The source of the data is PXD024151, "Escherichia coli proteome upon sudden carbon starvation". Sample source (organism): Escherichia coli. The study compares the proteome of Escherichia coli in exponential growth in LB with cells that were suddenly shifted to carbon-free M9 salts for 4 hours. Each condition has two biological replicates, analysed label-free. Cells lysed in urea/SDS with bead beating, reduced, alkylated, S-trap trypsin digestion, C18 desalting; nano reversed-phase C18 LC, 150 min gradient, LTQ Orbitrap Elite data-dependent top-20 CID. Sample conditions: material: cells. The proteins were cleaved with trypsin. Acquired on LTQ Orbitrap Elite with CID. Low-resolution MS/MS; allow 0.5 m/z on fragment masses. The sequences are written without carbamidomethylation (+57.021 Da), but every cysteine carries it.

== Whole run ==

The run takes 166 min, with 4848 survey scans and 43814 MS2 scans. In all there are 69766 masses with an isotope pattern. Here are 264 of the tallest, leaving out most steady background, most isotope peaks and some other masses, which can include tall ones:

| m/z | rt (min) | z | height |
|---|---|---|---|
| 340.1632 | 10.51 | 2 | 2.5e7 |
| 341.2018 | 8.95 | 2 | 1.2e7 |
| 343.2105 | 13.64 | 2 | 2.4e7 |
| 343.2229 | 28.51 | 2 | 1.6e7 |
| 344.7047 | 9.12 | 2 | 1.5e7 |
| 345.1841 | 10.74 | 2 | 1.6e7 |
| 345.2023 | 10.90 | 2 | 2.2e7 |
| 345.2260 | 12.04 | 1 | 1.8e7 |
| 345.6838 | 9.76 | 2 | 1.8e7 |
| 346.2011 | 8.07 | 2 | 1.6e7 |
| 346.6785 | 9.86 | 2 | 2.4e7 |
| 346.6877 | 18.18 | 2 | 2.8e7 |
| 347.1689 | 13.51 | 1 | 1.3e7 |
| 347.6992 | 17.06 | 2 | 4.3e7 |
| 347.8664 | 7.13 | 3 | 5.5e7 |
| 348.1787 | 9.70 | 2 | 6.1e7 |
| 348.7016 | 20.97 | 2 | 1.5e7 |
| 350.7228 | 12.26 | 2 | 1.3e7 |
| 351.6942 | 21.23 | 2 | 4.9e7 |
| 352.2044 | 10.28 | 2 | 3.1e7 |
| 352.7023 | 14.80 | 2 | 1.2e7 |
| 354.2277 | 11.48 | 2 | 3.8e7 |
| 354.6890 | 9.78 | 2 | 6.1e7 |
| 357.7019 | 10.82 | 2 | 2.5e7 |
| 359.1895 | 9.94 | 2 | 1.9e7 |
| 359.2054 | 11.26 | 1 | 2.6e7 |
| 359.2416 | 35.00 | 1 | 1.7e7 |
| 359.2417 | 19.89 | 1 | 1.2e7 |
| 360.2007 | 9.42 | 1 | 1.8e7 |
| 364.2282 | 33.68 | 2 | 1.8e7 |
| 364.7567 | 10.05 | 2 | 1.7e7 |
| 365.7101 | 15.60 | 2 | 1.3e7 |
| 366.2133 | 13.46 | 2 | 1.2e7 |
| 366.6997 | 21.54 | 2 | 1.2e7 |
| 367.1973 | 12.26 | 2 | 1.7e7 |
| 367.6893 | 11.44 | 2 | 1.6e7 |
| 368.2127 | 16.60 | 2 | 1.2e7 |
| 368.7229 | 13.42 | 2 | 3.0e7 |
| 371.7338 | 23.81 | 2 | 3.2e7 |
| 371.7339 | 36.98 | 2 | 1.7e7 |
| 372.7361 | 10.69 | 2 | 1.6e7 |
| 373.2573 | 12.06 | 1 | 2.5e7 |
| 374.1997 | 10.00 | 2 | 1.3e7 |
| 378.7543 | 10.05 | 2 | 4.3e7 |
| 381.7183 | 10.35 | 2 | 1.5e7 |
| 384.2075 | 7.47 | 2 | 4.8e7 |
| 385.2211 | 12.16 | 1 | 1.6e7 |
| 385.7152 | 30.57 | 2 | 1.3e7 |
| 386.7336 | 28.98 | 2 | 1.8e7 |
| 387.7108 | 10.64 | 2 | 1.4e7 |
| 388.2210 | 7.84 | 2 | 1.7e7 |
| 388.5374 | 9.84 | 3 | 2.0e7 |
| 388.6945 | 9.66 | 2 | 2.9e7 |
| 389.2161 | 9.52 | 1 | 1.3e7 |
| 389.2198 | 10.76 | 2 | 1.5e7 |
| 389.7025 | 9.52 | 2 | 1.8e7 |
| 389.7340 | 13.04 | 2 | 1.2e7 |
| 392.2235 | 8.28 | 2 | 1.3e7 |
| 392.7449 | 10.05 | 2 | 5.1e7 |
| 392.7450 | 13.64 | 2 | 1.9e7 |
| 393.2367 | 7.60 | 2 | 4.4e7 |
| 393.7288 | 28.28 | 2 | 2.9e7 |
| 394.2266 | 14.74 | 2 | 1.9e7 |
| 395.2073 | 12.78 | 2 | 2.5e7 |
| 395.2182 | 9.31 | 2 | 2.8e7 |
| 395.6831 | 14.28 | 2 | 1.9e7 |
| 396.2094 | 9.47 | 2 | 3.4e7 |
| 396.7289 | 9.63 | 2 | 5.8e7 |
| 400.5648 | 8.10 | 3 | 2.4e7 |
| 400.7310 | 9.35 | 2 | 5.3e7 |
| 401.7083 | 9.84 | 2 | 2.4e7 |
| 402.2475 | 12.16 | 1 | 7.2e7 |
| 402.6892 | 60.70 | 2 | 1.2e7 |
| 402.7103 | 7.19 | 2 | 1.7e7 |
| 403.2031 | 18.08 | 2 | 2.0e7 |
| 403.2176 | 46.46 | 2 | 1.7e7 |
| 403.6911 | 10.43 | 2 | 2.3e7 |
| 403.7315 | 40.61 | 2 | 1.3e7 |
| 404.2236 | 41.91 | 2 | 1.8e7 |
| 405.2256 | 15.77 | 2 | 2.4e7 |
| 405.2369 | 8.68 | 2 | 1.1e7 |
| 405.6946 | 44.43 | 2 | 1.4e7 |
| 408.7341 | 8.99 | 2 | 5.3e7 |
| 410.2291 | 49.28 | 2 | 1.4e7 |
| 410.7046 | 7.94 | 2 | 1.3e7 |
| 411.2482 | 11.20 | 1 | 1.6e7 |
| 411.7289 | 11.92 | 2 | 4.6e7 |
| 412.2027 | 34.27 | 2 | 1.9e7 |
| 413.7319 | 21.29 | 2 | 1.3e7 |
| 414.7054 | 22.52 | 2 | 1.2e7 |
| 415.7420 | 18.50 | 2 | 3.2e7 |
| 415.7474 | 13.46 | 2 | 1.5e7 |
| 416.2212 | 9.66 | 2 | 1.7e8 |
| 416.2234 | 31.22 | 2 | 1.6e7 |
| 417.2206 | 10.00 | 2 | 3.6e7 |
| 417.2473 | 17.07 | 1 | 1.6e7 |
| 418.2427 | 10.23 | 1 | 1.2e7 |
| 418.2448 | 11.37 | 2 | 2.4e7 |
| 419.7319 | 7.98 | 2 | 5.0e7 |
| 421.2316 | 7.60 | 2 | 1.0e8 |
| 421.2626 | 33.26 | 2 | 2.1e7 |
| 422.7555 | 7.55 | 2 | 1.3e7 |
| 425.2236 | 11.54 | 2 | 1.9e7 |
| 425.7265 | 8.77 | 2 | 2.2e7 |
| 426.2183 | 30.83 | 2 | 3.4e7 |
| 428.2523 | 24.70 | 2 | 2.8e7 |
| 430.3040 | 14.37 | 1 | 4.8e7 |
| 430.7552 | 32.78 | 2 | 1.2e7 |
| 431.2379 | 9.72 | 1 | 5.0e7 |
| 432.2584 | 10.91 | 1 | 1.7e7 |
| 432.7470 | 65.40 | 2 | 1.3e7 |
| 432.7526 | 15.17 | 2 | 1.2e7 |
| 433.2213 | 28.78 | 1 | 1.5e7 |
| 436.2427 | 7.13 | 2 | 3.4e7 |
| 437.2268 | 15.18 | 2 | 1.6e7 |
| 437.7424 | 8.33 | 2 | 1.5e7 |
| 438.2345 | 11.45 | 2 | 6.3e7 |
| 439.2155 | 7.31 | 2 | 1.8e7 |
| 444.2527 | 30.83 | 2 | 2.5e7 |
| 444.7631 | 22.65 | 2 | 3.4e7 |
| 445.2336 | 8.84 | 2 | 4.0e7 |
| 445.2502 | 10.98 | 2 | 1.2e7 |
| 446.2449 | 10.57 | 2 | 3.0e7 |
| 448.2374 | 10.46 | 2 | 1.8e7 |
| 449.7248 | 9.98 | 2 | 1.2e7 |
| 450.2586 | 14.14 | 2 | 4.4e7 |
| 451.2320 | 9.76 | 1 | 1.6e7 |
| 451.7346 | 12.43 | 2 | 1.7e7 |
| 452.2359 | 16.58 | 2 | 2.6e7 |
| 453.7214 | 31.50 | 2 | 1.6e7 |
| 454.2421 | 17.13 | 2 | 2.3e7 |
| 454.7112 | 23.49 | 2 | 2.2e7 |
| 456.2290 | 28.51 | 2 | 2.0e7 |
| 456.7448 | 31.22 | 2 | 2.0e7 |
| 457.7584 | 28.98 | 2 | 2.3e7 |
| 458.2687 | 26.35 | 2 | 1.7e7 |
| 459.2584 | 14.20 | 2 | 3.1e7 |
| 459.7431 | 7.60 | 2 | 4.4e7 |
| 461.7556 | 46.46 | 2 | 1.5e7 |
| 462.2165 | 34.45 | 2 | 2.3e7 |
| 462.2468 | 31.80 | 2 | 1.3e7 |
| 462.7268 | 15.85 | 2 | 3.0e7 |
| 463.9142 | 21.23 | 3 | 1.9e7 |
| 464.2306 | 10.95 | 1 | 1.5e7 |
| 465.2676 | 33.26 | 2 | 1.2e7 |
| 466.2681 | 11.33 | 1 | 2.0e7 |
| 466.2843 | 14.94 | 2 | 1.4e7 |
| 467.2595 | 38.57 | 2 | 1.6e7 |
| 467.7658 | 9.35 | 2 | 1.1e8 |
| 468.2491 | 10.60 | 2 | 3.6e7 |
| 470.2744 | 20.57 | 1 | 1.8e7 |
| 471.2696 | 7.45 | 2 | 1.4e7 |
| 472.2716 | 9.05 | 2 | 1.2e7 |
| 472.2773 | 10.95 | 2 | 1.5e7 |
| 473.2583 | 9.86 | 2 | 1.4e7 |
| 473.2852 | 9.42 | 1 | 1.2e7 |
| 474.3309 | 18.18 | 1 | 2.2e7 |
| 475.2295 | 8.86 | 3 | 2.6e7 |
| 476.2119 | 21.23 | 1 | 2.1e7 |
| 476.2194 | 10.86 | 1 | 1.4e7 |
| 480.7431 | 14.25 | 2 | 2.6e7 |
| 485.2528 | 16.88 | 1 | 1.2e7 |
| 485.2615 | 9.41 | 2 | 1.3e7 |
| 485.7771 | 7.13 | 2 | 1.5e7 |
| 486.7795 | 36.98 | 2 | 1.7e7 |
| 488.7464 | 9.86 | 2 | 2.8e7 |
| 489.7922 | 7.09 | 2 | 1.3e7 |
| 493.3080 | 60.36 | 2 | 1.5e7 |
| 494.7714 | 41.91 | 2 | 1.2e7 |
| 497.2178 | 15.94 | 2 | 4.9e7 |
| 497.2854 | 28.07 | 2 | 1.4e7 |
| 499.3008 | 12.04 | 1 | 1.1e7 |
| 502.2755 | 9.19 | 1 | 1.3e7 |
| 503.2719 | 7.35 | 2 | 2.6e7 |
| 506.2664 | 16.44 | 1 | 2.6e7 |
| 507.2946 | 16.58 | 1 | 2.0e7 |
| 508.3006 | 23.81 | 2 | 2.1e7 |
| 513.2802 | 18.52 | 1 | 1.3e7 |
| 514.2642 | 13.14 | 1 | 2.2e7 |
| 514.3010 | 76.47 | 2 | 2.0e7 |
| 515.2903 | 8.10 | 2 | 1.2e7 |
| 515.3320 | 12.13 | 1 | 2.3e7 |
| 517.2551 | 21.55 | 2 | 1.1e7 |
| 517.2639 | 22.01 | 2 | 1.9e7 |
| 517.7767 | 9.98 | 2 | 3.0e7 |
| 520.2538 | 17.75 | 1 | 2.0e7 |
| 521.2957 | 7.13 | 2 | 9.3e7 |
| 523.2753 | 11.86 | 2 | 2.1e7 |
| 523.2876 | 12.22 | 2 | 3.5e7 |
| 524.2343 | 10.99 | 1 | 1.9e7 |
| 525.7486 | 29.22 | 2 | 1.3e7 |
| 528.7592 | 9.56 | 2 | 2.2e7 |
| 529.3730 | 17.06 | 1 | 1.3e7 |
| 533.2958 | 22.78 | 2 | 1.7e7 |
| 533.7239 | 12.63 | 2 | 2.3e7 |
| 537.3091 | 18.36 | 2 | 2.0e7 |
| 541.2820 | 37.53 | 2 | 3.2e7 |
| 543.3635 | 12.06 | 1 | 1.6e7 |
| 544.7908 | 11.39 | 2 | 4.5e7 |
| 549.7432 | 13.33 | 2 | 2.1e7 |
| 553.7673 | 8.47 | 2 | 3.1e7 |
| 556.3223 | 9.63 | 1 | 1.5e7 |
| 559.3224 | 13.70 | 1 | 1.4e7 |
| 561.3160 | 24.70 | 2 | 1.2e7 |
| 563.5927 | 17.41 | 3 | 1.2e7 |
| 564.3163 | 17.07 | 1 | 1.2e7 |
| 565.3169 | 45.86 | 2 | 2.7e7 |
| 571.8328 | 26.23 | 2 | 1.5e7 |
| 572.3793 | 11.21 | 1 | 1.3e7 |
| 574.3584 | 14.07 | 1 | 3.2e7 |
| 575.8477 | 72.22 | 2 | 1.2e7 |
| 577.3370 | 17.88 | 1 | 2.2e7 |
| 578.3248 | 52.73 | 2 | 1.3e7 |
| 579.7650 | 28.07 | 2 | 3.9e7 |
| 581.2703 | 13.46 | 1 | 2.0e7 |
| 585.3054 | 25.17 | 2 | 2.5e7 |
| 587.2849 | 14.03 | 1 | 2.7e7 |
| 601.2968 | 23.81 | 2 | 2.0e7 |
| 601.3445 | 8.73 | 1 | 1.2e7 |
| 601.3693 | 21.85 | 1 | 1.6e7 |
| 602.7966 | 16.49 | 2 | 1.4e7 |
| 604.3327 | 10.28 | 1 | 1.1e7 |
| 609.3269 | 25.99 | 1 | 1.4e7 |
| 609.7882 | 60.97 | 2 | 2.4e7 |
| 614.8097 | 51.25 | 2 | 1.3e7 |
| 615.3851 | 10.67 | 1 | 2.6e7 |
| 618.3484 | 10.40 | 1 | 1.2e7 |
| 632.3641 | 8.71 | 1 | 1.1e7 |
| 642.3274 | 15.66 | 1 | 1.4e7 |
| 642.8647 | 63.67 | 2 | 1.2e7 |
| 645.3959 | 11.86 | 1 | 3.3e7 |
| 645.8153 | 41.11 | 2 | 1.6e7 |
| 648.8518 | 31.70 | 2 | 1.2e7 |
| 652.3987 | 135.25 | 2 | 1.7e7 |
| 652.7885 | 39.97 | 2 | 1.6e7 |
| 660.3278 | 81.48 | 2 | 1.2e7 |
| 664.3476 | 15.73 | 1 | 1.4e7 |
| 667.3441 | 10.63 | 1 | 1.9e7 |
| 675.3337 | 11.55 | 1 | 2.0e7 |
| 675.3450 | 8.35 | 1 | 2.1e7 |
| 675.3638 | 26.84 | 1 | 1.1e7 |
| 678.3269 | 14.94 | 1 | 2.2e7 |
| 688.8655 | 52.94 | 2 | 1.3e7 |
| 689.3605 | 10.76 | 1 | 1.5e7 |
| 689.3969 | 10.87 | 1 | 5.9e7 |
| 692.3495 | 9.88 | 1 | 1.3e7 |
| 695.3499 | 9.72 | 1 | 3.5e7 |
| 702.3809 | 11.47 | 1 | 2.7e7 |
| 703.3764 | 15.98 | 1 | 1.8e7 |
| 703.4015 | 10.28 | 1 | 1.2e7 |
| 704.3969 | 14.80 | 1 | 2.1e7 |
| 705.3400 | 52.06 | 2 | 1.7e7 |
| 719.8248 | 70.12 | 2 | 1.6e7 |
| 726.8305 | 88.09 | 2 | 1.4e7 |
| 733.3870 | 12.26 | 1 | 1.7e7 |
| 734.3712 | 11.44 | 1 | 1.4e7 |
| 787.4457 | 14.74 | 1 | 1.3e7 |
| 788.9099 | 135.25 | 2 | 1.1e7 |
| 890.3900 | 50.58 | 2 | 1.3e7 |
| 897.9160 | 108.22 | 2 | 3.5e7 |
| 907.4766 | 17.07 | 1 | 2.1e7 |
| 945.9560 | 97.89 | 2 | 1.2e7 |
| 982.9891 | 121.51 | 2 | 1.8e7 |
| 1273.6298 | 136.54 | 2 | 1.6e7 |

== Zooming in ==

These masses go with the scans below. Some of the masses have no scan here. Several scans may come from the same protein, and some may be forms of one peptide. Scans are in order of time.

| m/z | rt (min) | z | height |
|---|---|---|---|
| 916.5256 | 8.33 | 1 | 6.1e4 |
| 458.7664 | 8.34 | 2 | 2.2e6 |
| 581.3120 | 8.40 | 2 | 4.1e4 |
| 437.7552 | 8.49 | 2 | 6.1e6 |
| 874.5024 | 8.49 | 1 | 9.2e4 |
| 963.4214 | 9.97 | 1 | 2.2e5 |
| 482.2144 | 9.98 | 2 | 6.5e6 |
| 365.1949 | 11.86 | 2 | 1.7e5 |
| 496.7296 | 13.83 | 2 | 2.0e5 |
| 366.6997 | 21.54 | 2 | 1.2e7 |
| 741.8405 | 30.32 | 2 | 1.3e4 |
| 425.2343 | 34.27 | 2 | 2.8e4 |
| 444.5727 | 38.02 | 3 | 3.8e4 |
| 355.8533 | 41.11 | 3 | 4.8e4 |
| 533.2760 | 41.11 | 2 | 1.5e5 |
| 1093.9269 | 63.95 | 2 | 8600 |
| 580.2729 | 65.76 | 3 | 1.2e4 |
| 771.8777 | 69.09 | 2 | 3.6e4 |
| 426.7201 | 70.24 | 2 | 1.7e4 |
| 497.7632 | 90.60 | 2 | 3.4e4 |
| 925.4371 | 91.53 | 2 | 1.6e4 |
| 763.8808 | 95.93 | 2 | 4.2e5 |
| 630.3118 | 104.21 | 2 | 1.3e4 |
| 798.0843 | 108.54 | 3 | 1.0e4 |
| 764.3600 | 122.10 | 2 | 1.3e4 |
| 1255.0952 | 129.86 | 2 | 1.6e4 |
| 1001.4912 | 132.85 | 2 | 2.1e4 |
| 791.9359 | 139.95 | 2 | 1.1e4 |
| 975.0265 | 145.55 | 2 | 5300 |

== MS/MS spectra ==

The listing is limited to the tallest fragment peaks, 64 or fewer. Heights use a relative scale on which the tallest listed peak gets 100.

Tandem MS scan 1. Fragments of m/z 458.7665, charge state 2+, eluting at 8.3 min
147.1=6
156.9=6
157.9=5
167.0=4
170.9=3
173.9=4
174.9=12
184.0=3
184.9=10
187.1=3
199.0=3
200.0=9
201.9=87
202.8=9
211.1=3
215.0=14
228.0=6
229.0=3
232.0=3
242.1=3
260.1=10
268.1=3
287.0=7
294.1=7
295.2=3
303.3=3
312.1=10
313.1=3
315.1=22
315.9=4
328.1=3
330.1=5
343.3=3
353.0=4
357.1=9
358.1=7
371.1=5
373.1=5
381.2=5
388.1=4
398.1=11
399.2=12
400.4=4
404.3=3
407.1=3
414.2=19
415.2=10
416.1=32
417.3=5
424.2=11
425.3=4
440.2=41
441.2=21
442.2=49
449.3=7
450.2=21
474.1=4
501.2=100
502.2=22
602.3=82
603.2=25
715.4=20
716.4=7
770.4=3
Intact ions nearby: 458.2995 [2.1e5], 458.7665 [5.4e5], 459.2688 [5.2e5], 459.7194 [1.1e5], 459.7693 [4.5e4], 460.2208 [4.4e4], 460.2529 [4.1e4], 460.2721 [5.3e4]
Fragment ions: {"y1 +K": 147.1, "y3 +TR": 404.3, "y4 +P": 501.2, "y5 +T": 602.3, "y6 +I": 715.4, "b2 +SN": 201.9, "b3 +I": 315.1, "b4 +T": 416.1, "b7 +PTR": 770.4, "b2-H2O": 184.0, "b2-NH3": 184.9, "b4-H2O": 398.1, "b4-NH3": 399.2, "a3": 287.0, "a4": 388.1, "b4 13C": 417.3, "y4 13C": 502.2, "y5 13C": 603.2, "y6 13C": 716.4}
Putative IDs:
- SNITPTRK - high, 99%

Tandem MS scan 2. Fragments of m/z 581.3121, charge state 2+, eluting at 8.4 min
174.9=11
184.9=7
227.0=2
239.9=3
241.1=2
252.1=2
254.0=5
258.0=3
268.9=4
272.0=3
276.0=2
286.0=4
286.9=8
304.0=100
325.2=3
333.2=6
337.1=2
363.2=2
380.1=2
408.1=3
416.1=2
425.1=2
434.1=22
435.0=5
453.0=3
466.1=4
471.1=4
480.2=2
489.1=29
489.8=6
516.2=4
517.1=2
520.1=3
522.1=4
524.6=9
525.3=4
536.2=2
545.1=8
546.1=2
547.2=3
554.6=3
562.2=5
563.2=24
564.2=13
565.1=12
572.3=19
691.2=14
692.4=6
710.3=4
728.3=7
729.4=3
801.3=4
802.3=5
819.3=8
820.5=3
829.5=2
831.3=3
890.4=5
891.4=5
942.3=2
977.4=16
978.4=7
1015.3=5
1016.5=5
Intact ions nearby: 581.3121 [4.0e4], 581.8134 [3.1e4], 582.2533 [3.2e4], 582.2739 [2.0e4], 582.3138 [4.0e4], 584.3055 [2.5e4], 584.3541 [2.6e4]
Fragment ions: {"y2 +EK": 276.0, "y3 +G": 333.2, "y4 +T": 434.1, "y5 +E": 563.2, "y6 +K": 691.2, "y7 +Q": 819.3, "y8 +A": 890.4, "y9 +S": 977.4, "y9++": 489.1, "y10++ +A": 524.6, "b2 +LA": 184.9, "b3 +S": 272.0, "b5 +AQ": 471.1, "b7 +KE": 728.3, "y2-H2O": 258.0, "y4-H2O": 416.1, "y5-H2O": 545.1, "y7-NH3": 802.3, "b3-H2O": 254.0, "b7-H2O": 710.3, "precursor-H2O++": 572.3, "y4 13C": 435.0, "y6 13C": 692.4, "b7 13C": 729.4, "y9 13C": 978.4}
Putative IDs:
- LASAQKETGEK - high, 99%

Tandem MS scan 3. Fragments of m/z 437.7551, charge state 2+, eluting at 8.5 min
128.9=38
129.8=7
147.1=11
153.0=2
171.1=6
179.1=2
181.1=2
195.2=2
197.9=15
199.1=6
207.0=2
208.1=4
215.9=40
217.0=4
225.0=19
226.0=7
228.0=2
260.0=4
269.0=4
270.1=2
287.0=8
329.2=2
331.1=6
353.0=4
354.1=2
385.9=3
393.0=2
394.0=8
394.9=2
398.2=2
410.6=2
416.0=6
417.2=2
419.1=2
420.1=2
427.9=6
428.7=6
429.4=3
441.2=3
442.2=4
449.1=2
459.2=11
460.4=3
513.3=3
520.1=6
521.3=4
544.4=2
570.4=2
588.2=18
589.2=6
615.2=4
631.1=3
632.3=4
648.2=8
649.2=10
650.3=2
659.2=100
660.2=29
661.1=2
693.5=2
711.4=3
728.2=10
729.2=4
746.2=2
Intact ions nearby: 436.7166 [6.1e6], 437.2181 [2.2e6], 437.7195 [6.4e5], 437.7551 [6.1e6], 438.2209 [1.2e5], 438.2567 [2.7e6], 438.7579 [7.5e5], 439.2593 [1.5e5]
Fragment ions: {"y1 +K": 147.1, "y2 +L": 260.0, "y3 +A": 331.1, "y4 +Q": 459.2, "y5 +E": 588.2, "y6 +A": 659.2, "y7++ +K": 394.0, "b2 +SK": 215.9, "b3 +A": 287.0, "b4 +E": 416.0, "b6 +QA": 615.2, "b7 +L": 728.2, "y1-H2O": 128.9, "y4-H2O": 441.2, "y4-NH3": 442.2, "b2-H2O": 197.9, "b3-H2O": 269.0, "b4 13C": 417.2, "y4 13C": 460.4, "y5 13C": 589.2, "y6 13C": 660.2, "b7 13C": 729.2}
Putative IDs:
- SKAEQALK - high, 99%

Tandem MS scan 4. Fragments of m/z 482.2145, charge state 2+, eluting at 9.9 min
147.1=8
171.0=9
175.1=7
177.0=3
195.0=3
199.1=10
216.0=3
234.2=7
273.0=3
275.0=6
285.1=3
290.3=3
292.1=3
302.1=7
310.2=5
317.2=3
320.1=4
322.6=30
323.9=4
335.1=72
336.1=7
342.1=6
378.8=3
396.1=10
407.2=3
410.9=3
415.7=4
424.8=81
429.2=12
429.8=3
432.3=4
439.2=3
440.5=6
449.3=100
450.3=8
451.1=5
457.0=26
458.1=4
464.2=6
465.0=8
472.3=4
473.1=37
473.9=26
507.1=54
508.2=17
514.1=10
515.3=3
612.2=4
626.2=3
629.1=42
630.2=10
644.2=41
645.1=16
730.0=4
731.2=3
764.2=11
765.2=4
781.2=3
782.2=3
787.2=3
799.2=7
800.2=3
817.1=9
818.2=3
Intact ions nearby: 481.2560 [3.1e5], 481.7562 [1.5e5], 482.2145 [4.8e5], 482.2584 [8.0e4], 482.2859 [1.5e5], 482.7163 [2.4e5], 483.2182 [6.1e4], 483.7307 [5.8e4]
Fragment ions: {"y1 +K": 147.1, "y2 +S": 234.2, "y3 +T": 335.1, "y5 +GD": 507.1, "y6 +H": 644.2, "y6++": 322.6, "y7++ +F": 396.1, "y8++ +G": 424.8, "b3 +DGF": 320.1, "b4 +H": 457.0, "b5 +G": 514.1, "b6 +D": 629.1, "b8 +TS": 817.1, "y2-H2O": 216.0, "y6-H2O": 626.2, "b8-H2O": 799.2, "a3": 292.1, "precursor-H2O++": 473.1, "b4 13C": 458.1, "y5 13C": 508.2, "b5 13C": 515.3, "b6 13C": 630.2, "y6 13C": 645.1, "b8-H2O 13C": 800.2, "b8 13C": 818.2}
Putative IDs:
- DGFHGDTSK - high, 99%

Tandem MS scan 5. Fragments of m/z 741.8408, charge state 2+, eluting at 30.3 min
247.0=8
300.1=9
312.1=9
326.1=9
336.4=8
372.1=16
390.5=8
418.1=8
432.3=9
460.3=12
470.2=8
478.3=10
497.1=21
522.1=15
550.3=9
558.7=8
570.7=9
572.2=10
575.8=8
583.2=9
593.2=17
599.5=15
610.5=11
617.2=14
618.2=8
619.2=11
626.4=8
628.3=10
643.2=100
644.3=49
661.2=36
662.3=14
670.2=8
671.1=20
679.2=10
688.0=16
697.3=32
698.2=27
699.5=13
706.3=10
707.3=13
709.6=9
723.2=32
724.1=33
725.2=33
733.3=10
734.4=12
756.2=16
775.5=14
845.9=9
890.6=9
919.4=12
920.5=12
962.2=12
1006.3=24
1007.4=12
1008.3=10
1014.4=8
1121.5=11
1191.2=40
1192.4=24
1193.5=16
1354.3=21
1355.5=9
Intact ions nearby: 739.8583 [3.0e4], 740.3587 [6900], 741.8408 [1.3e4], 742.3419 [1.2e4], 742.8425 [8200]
Fragment ions: {"y4": 522.1, "y5 +A": 593.2, "y6 +Y": 756.2, "y7 +Y": 919.4, "y7++": 460.3, "y8 +S": 1006.3, "y10 +GQ": 1191.2, "y11 +Y": 1354.3, "y8 13C": 1007.4, "y10 13C": 1192.4, "y11 13C": 1355.5}
Putative IDs:
- KYGQSYYACSQK - high, 99%

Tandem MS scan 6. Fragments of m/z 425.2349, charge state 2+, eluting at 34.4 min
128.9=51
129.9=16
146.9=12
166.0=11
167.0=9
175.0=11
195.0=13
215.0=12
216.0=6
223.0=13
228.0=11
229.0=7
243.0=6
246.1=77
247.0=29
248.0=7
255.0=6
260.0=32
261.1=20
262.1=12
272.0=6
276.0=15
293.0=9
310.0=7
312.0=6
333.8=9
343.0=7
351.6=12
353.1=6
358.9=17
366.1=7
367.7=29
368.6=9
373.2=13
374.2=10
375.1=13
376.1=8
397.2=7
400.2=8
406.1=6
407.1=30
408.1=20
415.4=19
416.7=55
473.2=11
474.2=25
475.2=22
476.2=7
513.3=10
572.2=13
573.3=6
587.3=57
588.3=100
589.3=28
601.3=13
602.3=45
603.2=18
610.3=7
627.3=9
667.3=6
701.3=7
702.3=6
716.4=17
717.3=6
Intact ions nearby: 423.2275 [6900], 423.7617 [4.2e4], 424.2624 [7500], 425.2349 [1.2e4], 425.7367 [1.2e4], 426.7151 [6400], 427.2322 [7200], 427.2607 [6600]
Fragment ions: {"y1 +K": 146.9, "y2 +V": 246.1, "y3 +E": 375.1, "y5 +RG": 588.3, "y7++ +GG": 351.6, "y1-H2O": 128.9, "y2-H2O": 228.0, "y6-H2O": 627.3, "b4-H2O": 400.2, "y5 13C": 589.3}
Putative IDs:
- FGGRGEVK - medium, 65%
- MNLTELK via the M+1 peak - very low, 5%
The fragments do not clearly separate these candidates.

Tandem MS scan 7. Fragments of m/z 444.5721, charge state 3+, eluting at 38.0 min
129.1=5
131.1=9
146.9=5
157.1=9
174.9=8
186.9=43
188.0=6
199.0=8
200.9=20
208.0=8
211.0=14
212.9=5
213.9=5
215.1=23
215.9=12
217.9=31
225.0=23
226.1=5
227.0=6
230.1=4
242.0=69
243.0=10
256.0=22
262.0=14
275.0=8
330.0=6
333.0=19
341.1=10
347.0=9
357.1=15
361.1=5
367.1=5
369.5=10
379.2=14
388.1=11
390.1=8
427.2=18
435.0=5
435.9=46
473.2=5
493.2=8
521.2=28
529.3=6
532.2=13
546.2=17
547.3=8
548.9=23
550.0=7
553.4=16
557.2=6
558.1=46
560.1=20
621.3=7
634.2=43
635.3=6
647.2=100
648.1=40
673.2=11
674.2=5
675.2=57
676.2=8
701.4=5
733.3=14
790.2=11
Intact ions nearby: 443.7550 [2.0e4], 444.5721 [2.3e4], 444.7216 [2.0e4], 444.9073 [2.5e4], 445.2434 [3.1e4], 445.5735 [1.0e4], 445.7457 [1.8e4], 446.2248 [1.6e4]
Fragment ions: {"y4": 388.1, "y6 +TG": 546.2, "y8++ +PI": 379.2, "y10++ +TK": 493.2, "y11++ +E": 558.1, "b2 +GC": 217.9, "b3 +E": 347.0, "b6 +TKP": 673.2, "y5-H2O": 427.2, "b6 13C": 674.2}
Putative IDs:
- GCETKPITGLAGK - high, 98%

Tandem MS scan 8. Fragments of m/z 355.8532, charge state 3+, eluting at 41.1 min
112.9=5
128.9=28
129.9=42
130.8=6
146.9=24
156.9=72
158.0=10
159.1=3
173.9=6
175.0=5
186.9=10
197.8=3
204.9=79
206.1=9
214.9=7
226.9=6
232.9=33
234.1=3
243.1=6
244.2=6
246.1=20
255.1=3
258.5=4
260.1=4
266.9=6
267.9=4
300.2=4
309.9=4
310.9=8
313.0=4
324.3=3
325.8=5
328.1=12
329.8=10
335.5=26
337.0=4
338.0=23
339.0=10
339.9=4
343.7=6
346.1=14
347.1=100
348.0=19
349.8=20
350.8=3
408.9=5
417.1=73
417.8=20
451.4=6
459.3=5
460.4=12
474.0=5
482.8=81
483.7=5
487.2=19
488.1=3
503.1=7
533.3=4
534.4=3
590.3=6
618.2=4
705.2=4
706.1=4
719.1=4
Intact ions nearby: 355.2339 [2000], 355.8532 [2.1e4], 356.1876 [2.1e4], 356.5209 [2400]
Fragment ions: {"y1 +K": 146.9, "y2 +V": 246.1, "y3 +T": 347.1, "y5 +GW": 590.3, "y6 +D": 705.2, "y7++ +K": 417.1, "y8++ +M": 482.8, "b2 +TM": 232.9, "b6": 719.1, "b8++ +TV": 460.4, "y1-H2O": 128.9, "b2-H2O": 214.9, "a2": 204.9, "precursor-H2O+++": 349.8}
Putative IDs:
- TMKDGWTVK - high, 99%

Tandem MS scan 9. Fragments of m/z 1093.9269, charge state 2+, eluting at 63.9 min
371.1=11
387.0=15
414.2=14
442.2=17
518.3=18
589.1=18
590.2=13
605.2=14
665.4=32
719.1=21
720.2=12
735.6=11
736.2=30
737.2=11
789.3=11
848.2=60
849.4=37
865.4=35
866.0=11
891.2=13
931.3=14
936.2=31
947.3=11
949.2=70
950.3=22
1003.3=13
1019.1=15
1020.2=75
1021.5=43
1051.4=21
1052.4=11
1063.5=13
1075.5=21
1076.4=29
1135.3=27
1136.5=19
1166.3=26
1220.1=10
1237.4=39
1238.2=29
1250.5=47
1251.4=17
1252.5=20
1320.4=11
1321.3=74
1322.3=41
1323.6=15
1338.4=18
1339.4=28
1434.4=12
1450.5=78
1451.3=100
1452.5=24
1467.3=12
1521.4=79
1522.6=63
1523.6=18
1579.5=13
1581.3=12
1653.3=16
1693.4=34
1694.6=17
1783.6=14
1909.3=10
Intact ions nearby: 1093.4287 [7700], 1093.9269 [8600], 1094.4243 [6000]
Fragment ions: {"y11": 1166.3, "b9": 1021.5, "b10 +N": 1135.3, "b11 +D": 1250.5, "b12 +A": 1321.3, "b13 +E": 1450.5, "b14 +M": 1581.3, "b3-H2O": 371.1, "b4-H2O": 442.2, "b9-H2O": 1003.3, "a7": 789.3, "b11 13C": 1251.4, "b12 13C": 1322.3}
Putative IDs:
- DCIAFGDGM[Oxidation]NDAEMLSMAGK with a potassium ion in place of a proton (+37.956 Da) (unlocalised) - low, 40%

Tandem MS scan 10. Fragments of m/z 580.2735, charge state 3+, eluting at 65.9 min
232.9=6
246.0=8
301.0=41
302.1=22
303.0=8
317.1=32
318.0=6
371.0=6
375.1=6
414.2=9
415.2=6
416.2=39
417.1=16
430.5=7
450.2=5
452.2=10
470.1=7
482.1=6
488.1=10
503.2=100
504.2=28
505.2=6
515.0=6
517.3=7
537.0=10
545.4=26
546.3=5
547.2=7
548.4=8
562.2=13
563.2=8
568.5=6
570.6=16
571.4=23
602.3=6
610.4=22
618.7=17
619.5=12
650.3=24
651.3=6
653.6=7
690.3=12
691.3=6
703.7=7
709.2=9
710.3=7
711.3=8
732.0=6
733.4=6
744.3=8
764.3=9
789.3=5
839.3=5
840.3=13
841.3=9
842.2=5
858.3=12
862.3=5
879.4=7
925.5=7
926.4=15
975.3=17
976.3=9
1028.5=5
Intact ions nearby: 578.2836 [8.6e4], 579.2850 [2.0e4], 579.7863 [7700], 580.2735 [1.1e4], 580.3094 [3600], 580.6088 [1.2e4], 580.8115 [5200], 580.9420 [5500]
Fragment ions: {"y2 +AR": 246.0, "y3 +A": 317.1, "y4 +V": 416.2, "y5 +S": 503.2, "y6 +F": 650.3, "y7 +N": 764.3, "y8 +D": 879.4, "b4": 517.3, "b8": 975.3, "b8++": 488.1, "b9++ +N": 545.4, "b10++ +F": 618.7, "y8-NH3": 862.3, "y6 13C": 651.3, "b8 13C": 976.3}
Putative IDs:
- MTHFSQQDNFSVAAR - high, 99%

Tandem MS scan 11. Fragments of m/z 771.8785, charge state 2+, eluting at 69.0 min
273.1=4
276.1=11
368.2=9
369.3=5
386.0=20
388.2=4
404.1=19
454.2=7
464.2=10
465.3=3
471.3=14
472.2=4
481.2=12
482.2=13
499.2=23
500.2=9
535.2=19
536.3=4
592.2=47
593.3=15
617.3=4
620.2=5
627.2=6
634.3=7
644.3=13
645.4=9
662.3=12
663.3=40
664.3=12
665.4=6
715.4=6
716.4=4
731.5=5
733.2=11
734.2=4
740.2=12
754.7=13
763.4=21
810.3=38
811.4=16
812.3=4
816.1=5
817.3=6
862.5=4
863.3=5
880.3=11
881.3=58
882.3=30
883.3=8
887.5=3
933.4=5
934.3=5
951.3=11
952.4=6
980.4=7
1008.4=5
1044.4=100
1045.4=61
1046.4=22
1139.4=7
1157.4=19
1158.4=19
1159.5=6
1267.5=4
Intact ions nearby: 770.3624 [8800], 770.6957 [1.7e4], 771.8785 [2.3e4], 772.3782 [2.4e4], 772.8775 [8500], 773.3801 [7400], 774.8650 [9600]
Fragment ions: {"y2 +TR": 276.1, "y3 +Q": 404.1, "y4 +M": 535.2, "y5 +G": 592.2, "y6 +A": 663.3, "y7 +M[Oxidation]": 810.3, "y8 +A": 881.3, "y9 +Y": 1044.4, "y10 +I": 1157.4, "b4": 386.0, "b5 +I": 499.2, "b6 +Y": 662.3, "b7 +A": 733.2, "b8 +M[Oxidation]": 880.3, "b9 +A": 951.3, "b10 +G": 1008.4, "b4-H2O": 368.2, "b5-H2O": 481.2, "b5-NH3": 482.2, "b6-H2O": 644.3, "b8-H2O": 862.5, "b9-H2O": 933.4, "b9-NH3": 934.3, "a5": 471.3, "a10": 980.4, "b5 13C": 500.2, "y4 13C": 536.3, "y5 13C": 593.3, "y6 13C": 664.3, "b7 13C": 734.2, "y7 13C": 811.4, "y8 13C": 882.3, "b9 13C": 952.4, "y9 13C": 1045.4}
Putative IDs:
- LGSQIYAM[Oxidation]AGMQTR - high, 99%

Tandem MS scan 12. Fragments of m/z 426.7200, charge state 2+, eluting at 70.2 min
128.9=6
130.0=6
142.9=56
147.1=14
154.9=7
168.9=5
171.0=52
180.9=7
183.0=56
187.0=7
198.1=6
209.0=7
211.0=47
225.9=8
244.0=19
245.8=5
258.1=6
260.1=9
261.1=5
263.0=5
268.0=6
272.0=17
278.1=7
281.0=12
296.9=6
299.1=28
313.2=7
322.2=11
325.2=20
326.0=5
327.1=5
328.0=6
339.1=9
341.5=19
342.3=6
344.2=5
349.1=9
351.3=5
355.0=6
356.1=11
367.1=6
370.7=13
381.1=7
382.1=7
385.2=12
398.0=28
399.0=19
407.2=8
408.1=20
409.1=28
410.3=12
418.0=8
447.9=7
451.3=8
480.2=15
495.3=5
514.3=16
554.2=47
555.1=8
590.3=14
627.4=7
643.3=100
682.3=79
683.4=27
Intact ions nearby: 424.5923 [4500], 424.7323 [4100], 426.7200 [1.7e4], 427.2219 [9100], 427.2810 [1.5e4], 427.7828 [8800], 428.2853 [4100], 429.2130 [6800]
Fragment ions: {"y1 +K": 147.1, "y2 +M": 278.1, "y3 +E": 407.2, "y4 +F": 554.2, "y5 +Q": 682.3, "y5++": 341.5, "y6++ +I": 398.0, "b2 +GI": 171.0, "b3 +Q": 299.1, "y2-H2O": 260.1, "b3-H2O": 281.0, "a2": 142.9, "y4 13C": 555.1, "y5 13C": 683.4}
Putative IDs:
- GIQFEMK - high, 99%

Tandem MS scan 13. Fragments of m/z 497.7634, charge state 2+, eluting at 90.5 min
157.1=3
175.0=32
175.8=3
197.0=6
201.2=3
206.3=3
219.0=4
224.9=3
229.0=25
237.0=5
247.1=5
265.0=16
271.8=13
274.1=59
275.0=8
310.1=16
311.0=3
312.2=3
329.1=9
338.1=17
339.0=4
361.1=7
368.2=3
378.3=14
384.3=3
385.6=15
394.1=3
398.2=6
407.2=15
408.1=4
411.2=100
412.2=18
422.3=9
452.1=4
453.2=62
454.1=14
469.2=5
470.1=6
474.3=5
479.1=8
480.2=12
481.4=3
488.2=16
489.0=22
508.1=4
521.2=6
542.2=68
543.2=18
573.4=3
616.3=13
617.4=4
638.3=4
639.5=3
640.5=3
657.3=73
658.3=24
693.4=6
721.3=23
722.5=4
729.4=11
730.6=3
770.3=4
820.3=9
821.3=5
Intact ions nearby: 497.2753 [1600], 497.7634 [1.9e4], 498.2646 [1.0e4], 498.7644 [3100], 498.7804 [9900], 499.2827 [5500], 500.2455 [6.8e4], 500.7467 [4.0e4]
Fragment ions: {"y1 +R": 175.0, "y2 +V": 274.1, "y3 +H": 411.2, "y4 +M": 542.2, "y4++": 271.8, "y5 +D": 657.3, "y5++": 329.1, "y6 +I": 770.3, "y6++": 385.6, "b3 +[Gln->pyro-Glu]-QLI": 338.1, "b4 +D": 453.2, "b6 +MH": 721.3, "b7 +V": 820.3, "y1-H2O": 157.1, "a3": 310.1, "precursor-H2O++": 489.0, "y3 13C": 412.2, "b4 13C": 454.1, "y4 13C": 543.2, "y5 13C": 658.3, "b6 13C": 722.5, "b7 13C": 821.3}
Putative IDs:
- [Gln->pyro-Glu]-QLIDMHVR - high, 99%

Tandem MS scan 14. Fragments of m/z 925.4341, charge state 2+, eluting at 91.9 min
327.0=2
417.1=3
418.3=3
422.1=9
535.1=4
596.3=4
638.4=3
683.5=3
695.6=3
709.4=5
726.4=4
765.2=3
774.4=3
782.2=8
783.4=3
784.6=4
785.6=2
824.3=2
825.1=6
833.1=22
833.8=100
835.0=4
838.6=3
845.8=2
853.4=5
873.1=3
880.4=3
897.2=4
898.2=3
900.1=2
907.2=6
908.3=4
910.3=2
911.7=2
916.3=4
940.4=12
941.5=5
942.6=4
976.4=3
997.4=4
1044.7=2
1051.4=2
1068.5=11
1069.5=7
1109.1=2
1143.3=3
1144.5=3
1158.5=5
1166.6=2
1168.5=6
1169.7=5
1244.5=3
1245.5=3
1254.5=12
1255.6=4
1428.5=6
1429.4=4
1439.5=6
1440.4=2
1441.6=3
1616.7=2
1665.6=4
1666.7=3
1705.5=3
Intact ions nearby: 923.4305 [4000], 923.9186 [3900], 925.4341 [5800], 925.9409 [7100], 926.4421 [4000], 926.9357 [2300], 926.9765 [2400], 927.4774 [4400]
Fragment ions: {"y4": 422.1, "y5 +L": 535.1, "y8 +CSA": 853.4, "y9 +S": 940.4, "y10 +Q": 1068.5, "y11 +W": 1254.5, "y13 +GQ": 1439.5, "y15 +PE": 1665.6, "y15++": 833.8, "b6": 596.3, "b7 +W": 782.2, "b8 +Q": 910.3, "b9 +S": 997.4, "b11 +CS": 1244.5, "b13 +AL": 1428.5, "b15 +GM": 1616.7, "y10-NH3": 1051.4, "b7-NH3": 765.2, "b7 13C": 783.4, "y9 13C": 941.5, "y10 13C": 1069.5, "b11 13C": 1245.5, "y11 13C": 1255.6, "b13 13C": 1429.4, "y13 13C": 1440.4, "y15 13C": 1666.7}
Putative IDs:
- AIPEGQWQSCSALGMSK - high, 99%

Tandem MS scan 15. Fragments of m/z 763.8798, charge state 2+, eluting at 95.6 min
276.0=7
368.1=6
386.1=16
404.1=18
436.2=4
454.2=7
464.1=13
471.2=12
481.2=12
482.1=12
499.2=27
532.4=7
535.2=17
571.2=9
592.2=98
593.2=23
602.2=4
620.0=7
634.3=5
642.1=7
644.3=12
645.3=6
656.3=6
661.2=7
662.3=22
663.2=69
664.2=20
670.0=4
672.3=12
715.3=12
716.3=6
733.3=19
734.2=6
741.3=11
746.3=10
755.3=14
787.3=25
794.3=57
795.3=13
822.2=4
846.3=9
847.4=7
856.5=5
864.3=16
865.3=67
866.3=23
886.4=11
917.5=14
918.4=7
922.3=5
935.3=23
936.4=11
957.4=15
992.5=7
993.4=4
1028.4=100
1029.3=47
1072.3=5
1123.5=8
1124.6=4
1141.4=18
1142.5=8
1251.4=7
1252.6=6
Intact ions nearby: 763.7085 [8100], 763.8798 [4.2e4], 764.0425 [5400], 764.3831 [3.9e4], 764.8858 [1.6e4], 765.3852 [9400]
Against scan 11, the neutral mass is about 16.00 Da lighter. Recurring here: that scan's b5, b6, b7, y2, y3, y4, y5 and y6. Moved by the same mass: that scan's b8 to 864.3, b9 to 935.3, b10 to 992.5, y7 to 794.3, y8 to 865.3.
Fragment ions: {"y2 +TR": 276.0, "y3 +Q": 404.1, "y4 +M": 535.2, "y5 +G": 592.2, "y6 +A": 663.2, "y7 +M": 794.3, "y8 +A": 865.3, "y9 +Y": 1028.4, "y10 +I": 1141.4, "y10++": 571.2, "b4": 386.1, "b5 +I": 499.2, "b6 +Y": 662.3, "b7 +A": 733.3, "b8 +M": 864.3, "b9 +A": 935.3, "b10 +G": 992.5, "b11 +M": 1123.5, "b4-H2O": 368.1, "b5-H2O": 481.2, "b6-H2O": 644.3, "b7-H2O": 715.3, "b8-H2O": 846.3, "b9-H2O": 917.5, "a5": 471.2, "a6": 634.3, "y5 13C": 593.2, "y6 13C": 664.2, "b7 13C": 734.2, "y7 13C": 795.3, "y8 13C": 866.3, "b9 13C": 936.4, "b10 13C": 993.4, "y9 13C": 1029.3, "b11 13C": 1124.6, "y10 13C": 1142.5}
Putative IDs:
- LGSQIYAMAGMQTR - high, 99%

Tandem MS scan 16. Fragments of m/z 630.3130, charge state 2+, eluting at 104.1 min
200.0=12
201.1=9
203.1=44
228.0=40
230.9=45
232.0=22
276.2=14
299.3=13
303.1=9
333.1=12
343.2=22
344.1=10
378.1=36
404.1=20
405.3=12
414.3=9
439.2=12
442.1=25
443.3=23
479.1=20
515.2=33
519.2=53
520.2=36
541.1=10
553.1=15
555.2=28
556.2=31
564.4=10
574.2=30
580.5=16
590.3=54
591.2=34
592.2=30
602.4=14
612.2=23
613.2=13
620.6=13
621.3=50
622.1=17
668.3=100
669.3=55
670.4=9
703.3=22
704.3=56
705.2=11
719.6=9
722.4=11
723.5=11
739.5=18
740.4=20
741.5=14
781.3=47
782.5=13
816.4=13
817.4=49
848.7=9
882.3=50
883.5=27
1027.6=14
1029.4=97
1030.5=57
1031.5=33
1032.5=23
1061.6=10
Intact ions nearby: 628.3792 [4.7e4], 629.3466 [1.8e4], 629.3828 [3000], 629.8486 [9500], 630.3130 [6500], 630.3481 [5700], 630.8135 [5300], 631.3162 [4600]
Fragment ions: {"y2 +TR": 276.2, "y3 +Y": 439.2, "y4 +N": 553.1, "y5 +D": 668.3, "y6 +L": 781.3, "y7 +T": 882.3, "y8 +F": 1029.4, "y8++": 515.2, "b2 +MV": 230.9, "b3 +F": 378.1, "b4 +T": 479.1, "b5-H2O": 574.2, "a2": 203.1, "precursor-H2O++": 621.3, "y5 13C": 669.3, "y6 13C": 782.5, "y7 13C": 883.5, "y8 13C": 1030.5}
Putative IDs:
- MVFTLDNYTR - high, 99%

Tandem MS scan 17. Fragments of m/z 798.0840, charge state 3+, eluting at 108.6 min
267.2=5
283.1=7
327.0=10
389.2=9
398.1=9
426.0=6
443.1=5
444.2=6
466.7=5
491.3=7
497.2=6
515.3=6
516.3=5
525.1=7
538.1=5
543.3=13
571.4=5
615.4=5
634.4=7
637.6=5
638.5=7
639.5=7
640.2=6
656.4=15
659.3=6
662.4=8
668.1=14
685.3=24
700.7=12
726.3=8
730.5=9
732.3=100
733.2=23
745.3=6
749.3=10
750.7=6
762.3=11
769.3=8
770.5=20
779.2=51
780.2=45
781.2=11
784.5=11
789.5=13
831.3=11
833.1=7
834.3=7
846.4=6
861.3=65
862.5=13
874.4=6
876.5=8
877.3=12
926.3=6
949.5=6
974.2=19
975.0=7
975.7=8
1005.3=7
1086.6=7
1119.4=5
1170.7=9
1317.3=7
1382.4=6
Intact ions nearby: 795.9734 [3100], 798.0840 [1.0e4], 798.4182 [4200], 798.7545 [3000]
Fragment ions: {"y4": 389.2, "y7 +PM[Oxidation]V": 732.3, "y8 +E": 861.3, "y9 +I": 974.2, "y12++ +TFT": 662.4, "y18++": 975.0, "b4": 444.2, "b5 +V": 543.3, "b6 +L": 656.4, "b7 +K": 784.5, "b11": 1170.7, "b12++ +F": 659.3, "b15++ +TIE": 831.3, "b3-H2O": 327.0, "b6-H2O": 638.5, "b13-H2O++": 700.7, "y7 13C": 733.2}
Putative IDs:
- ETNVVLKPGMTFTIEPM[Oxidation]VNAGK - high, 99%

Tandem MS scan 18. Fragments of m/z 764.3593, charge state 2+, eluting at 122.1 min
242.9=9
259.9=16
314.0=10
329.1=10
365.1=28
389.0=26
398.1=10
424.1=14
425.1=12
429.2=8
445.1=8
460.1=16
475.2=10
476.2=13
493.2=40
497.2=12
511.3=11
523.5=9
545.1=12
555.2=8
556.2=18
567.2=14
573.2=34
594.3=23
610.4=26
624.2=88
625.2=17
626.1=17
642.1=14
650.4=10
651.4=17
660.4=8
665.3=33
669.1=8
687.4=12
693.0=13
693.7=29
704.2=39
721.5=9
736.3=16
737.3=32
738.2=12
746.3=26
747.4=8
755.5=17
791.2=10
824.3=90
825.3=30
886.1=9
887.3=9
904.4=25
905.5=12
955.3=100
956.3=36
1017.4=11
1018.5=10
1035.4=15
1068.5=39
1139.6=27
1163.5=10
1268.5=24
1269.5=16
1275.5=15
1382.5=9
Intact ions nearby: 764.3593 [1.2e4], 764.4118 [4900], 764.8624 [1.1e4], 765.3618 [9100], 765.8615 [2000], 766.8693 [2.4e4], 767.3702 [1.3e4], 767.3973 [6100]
Fragment ions: {"y3 +M[Oxidation]AK": 365.1, "y4 +Q": 493.2, "y5 +M": 624.2, "y6 +L": 737.3, "y7 +S": 824.3, "y8 +M": 955.3, "y9 +L": 1068.5, "y10 +A": 1139.6, "y11 +E": 1268.5, "b2 +MQ": 259.9, "b3 +E": 389.0, "b4 +A": 460.1, "b5 +L": 573.2, "b6 +M": 704.2, "b7 +S": 791.2, "b8 +L": 904.4, "b9 +M": 1035.4, "b10 +Q": 1163.5, "y4-H2O": 475.2, "y4-NH3": 476.2, "b2-NH3": 242.9, "b5-H2O": 555.2, "b5-NH3": 556.2, "b8-NH3": 887.3, "b9-H2O": 1017.4, "a5": 545.1, "precursor-H2O++": 755.5, "y5 13C": 625.2, "y6 13C": 738.2, "y7 13C": 825.3, "b8 13C": 905.5, "y8 13C": 956.3, "y11 13C": 1269.5}
Putative IDs:
- MQEALMSLMQM[Oxidation]AK - high, 99%

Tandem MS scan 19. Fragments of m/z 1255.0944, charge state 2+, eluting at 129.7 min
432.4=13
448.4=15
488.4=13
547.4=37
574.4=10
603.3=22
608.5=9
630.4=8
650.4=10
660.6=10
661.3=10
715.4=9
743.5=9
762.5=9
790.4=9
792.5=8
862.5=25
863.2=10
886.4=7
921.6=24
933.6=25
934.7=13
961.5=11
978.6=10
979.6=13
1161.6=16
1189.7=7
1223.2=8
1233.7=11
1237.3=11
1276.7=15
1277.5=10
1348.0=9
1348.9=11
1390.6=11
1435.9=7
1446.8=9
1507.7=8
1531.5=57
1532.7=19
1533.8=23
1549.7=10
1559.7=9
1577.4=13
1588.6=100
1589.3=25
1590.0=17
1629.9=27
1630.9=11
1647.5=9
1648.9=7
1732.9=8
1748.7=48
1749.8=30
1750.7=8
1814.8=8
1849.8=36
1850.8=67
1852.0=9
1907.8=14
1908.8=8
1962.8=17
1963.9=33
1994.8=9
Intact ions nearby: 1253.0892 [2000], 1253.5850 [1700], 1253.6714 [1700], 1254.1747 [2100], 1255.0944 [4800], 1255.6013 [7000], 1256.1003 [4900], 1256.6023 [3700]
Fragment ions: {"y4": 488.4, "y5 +D": 603.3, "y7 +CV": 862.5, "y8 +A": 933.6, "y10 +DL": 1161.6, "y11 +D": 1276.7, "y14 +PSA": 1531.5, "y15 +G": 1588.6, "y16 +C": 1748.7, "y17 +T": 1849.8, "y18 +L": 1962.8, "b4": 448.4, "b5 +V": 547.4, "b6 +L": 660.6, "b8 +TC": 921.6, "b9 +G": 978.6, "b12 +PSA": 1233.7, "b13 +D": 1348.9, "b7-H2O": 743.5, "b9-NH3": 961.5, "b14-NH3": 1446.8, "b15-NH3": 1559.7, "b16-H2O": 1629.9, "a14": 1435.9, "y8 13C": 934.7, "y14 13C": 1532.7, "b16-H2O 13C": 1630.9, "y16 13C": 1749.8}
Putative IDs:
- GYQVVLTCGPSADDLACVDEIAR - high, 99%

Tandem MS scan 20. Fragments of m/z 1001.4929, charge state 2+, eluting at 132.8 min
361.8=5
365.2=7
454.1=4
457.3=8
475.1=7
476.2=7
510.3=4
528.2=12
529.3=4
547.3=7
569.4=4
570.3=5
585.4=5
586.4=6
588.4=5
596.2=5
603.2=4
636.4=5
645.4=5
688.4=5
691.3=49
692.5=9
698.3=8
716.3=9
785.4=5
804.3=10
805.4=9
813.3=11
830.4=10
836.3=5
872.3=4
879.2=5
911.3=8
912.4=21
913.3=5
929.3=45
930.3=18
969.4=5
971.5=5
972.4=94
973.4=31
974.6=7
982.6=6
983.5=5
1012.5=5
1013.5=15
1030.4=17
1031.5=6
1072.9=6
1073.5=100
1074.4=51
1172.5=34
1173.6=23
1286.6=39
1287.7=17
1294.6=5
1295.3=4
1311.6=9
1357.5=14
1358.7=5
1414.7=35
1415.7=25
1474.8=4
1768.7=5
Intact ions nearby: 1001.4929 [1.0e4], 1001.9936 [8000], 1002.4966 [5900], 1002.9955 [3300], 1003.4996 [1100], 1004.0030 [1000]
Fragment ions: {"y3 +MSK": 365.2, "y4 +Y": 528.2, "y5 +Y": 691.3, "y6 +I": 804.3, "y8 +PA": 972.4, "y9 +T": 1073.5, "y10 +V": 1172.5, "y11 +N": 1286.6, "y12 +A": 1357.5, "y13 +G": 1414.7, "b4": 475.1, "b6 +LG": 645.4, "b7 +A": 716.3, "b8 +N": 830.4, "b9 +V": 929.3, "b10 +T": 1030.4, "b13 +PAI": 1311.6, "b16 +YYM": 1768.7, "y4-H2O": 510.3, "b5-H2O": 570.3, "b7-H2O": 698.3, "b8-NH3": 813.3, "b9-H2O": 911.3, "b9-NH3": 912.4, "b10-H2O": 1012.5, "b10-NH3": 1013.5, "b13-NH3": 1294.6, "a7": 688.4, "y4 13C": 529.3, "y5 13C": 692.5, "b9-NH3 13C": 913.3, "b9 13C": 930.3, "y8 13C": 973.4, "b10 13C": 1031.5, "y9 13C": 1074.4, "y10 13C": 1173.6, "y11 13C": 1287.7, "y13 13C": 1415.7}
Putative IDs:
- LMDDLGANVTPAIYYMSK - high, 99%

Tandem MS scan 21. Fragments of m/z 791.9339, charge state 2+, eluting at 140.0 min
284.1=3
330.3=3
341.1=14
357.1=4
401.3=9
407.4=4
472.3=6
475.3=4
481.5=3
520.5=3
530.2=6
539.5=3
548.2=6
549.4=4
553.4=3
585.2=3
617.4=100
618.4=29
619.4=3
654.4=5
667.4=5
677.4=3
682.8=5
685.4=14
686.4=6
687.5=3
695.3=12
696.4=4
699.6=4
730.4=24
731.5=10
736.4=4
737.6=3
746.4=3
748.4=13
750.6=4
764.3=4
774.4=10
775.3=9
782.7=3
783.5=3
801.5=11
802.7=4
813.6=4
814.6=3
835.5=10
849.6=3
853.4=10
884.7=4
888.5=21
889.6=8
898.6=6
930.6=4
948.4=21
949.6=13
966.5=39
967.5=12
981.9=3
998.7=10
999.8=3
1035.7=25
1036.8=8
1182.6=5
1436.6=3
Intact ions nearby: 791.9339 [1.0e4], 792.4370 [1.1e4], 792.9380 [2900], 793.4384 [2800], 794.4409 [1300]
Fragment ions: {"y3 +M[Oxidation]LK": 407.4, "y5 +PL": 617.4, "y6 +L": 730.4, "y7 +A": 801.5, "y8 +S": 888.5, "y9 +F": 1035.7, "y10 +F": 1182.6, "b5": 548.2, "b6 +F": 695.3, "b8 +SA": 853.4, "b9 +L": 966.5, "b13": 1436.6, "b5-H2O": 530.2, "b6-H2O": 677.4, "b7-H2O": 764.3, "b8-H2O": 835.5, "b9-H2O": 948.4, "a6": 667.4, "b4 or y7++": 401.3, "y5 13C": 618.4, "b6 13C": 696.4, "y6 13C": 731.5, "y7 13C": 802.7, "y8 13C": 889.6, "b9 13C": 967.5, "y9 13C": 1036.8}
Putative IDs:
- VTEAFFSALPLM[Oxidation]LK - high, 99%

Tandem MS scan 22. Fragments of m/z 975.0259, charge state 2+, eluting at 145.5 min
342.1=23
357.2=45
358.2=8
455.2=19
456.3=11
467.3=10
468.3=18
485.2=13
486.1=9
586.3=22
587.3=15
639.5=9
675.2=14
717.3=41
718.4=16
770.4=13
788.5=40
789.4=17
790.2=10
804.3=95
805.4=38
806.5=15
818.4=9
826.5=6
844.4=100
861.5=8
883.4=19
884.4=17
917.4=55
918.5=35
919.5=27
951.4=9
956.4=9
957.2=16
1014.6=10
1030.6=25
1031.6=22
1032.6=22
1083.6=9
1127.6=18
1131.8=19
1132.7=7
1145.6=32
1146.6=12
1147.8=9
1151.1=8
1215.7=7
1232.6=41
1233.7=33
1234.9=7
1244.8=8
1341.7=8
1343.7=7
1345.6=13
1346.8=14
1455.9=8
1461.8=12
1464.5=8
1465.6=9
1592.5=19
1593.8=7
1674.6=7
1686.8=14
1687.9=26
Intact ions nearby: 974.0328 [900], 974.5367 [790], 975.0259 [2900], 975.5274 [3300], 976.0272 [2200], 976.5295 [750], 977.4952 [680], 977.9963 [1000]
Fragment ions: {"y3 +PLK": 357.2, "y4 +Q": 485.2, "y5 +T": 586.3, "y7 +SM": 804.3, "y8 +L": 917.4, "y9 +L": 1030.6, "y10 +T": 1131.8, "y11 +T": 1232.6, "y15": 1686.8, "y15++": 844.4, "b7": 818.4, "b9 +TL": 1032.6, "b10 +L": 1145.6, "b13 +SMT": 1464.5, "b14 +Q": 1592.5, "y4-H2O": 467.3, "y4-NH3": 468.3, "y11-NH3": 1215.7, "b3-H2O": 342.1, "b9-H2O": 1014.6, "b10-H2O": 1127.6, "y6 or b6": 717.3, "y12 or b12-H2O": 1345.6, "y3 13C": 358.2, "y7 13C": 805.4, "y8 13C": 918.5, "y10 13C": 1132.7, "b10 13C": 1146.6, "y11 13C": 1233.7}
Putative IDs:
- YVPEDITTLLSMTQPLK - high, 99%

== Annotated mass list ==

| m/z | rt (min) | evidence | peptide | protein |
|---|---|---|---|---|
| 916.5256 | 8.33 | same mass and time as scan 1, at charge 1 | SNITPTRK | accD |
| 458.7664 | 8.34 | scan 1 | SNITPTRK | accD |
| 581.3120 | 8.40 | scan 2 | LASAQKETGEK | accD |
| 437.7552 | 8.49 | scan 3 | SKAEQALK | yqjD |
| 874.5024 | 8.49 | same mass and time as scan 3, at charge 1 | SKAEQALK | yqjD |
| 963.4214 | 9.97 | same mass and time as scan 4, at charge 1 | DGFHGDTSK | map |
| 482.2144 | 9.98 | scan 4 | DGFHGDTSK | map |
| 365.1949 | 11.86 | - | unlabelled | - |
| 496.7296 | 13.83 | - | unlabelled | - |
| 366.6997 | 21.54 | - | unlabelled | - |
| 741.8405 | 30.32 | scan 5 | KYGQSYYACSQK | mcrB |
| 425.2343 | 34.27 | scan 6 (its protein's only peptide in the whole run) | FGGRGEVK (uncertain) | recO, if the peptide is right (rests on one peptide) |
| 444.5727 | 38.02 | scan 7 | GCETKPITGLAGK | waaQ |
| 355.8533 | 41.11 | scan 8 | TMKDGWTVK | map |
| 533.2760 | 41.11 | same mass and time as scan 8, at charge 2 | TMKDGWTVK | map |
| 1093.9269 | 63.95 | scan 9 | DCIAFGDGM[Oxidation]NDAEMLSMAGK with a potassium ion in place of a proton (+37.956 Da) (unlocalised) (only a guess) | yigL, if the peptide is right |
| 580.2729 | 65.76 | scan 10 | MTHFSQQDNFSVAAR | dmsD |
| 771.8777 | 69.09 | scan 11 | LGSQIYAM[Oxidation]AGMQTR | cyoA |
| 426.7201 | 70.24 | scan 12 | GIQFEMK | dmsD |
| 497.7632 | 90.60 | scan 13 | [Gln->pyro-Glu]-QLIDMHVR | aphA |
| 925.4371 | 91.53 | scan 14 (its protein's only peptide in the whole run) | AIPEGQWQSCSALGMSK | artM (rests on one peptide) |
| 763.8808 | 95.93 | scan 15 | LGSQIYAMAGMQTR | cyoA |
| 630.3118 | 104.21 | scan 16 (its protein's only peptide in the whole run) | MVFTLDNYTR | potB (rests on one peptide) |
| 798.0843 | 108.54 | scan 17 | ETNVVLKPGMTFTIEPM[Oxidation]VNAGK | map |
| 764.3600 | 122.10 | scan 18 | MQEALMSLMQM[Oxidation]AK | accD |
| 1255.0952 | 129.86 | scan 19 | GYQVVLTCGPSADDLACVDEIAR | waaQ |
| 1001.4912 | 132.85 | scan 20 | LMDDLGANVTPAIYYMSK | dsbG |
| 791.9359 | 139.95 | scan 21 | VTEAFFSALPLM[Oxidation]LK | ydgA |
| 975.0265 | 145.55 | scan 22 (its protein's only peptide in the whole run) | YVPEDITTLLSMTQPLK | bcsE (rests on one peptide) |

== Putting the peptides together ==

- Scans 1, 2 and 18: 3 peptides of Acetyl-coenzyme A carboxylase carboxyl transferase subunit beta (accD, P0A9Q6). These scans cover residues 9-16, 95-105 and 167-179 of its 304 residues.
- Scans 4, 8 and 17: 3 peptides of Methionine aminopeptidase (map, P0AE20). These scans cover residues 103-111, 190-211 and 216-224 of its 264 residues.
- Scans 7 and 19: 2 peptides of Lipopolysaccharide heptosyltransferase 3 (waaQ, P25742). These scans cover residues 203-238 of its 344 residues.
- Scans 10 and 12: 2 peptides of Tat proofreading chaperone DmsD (dmsD, P69854). These scans cover residues 1-15 and 114-120 of its 204 residues.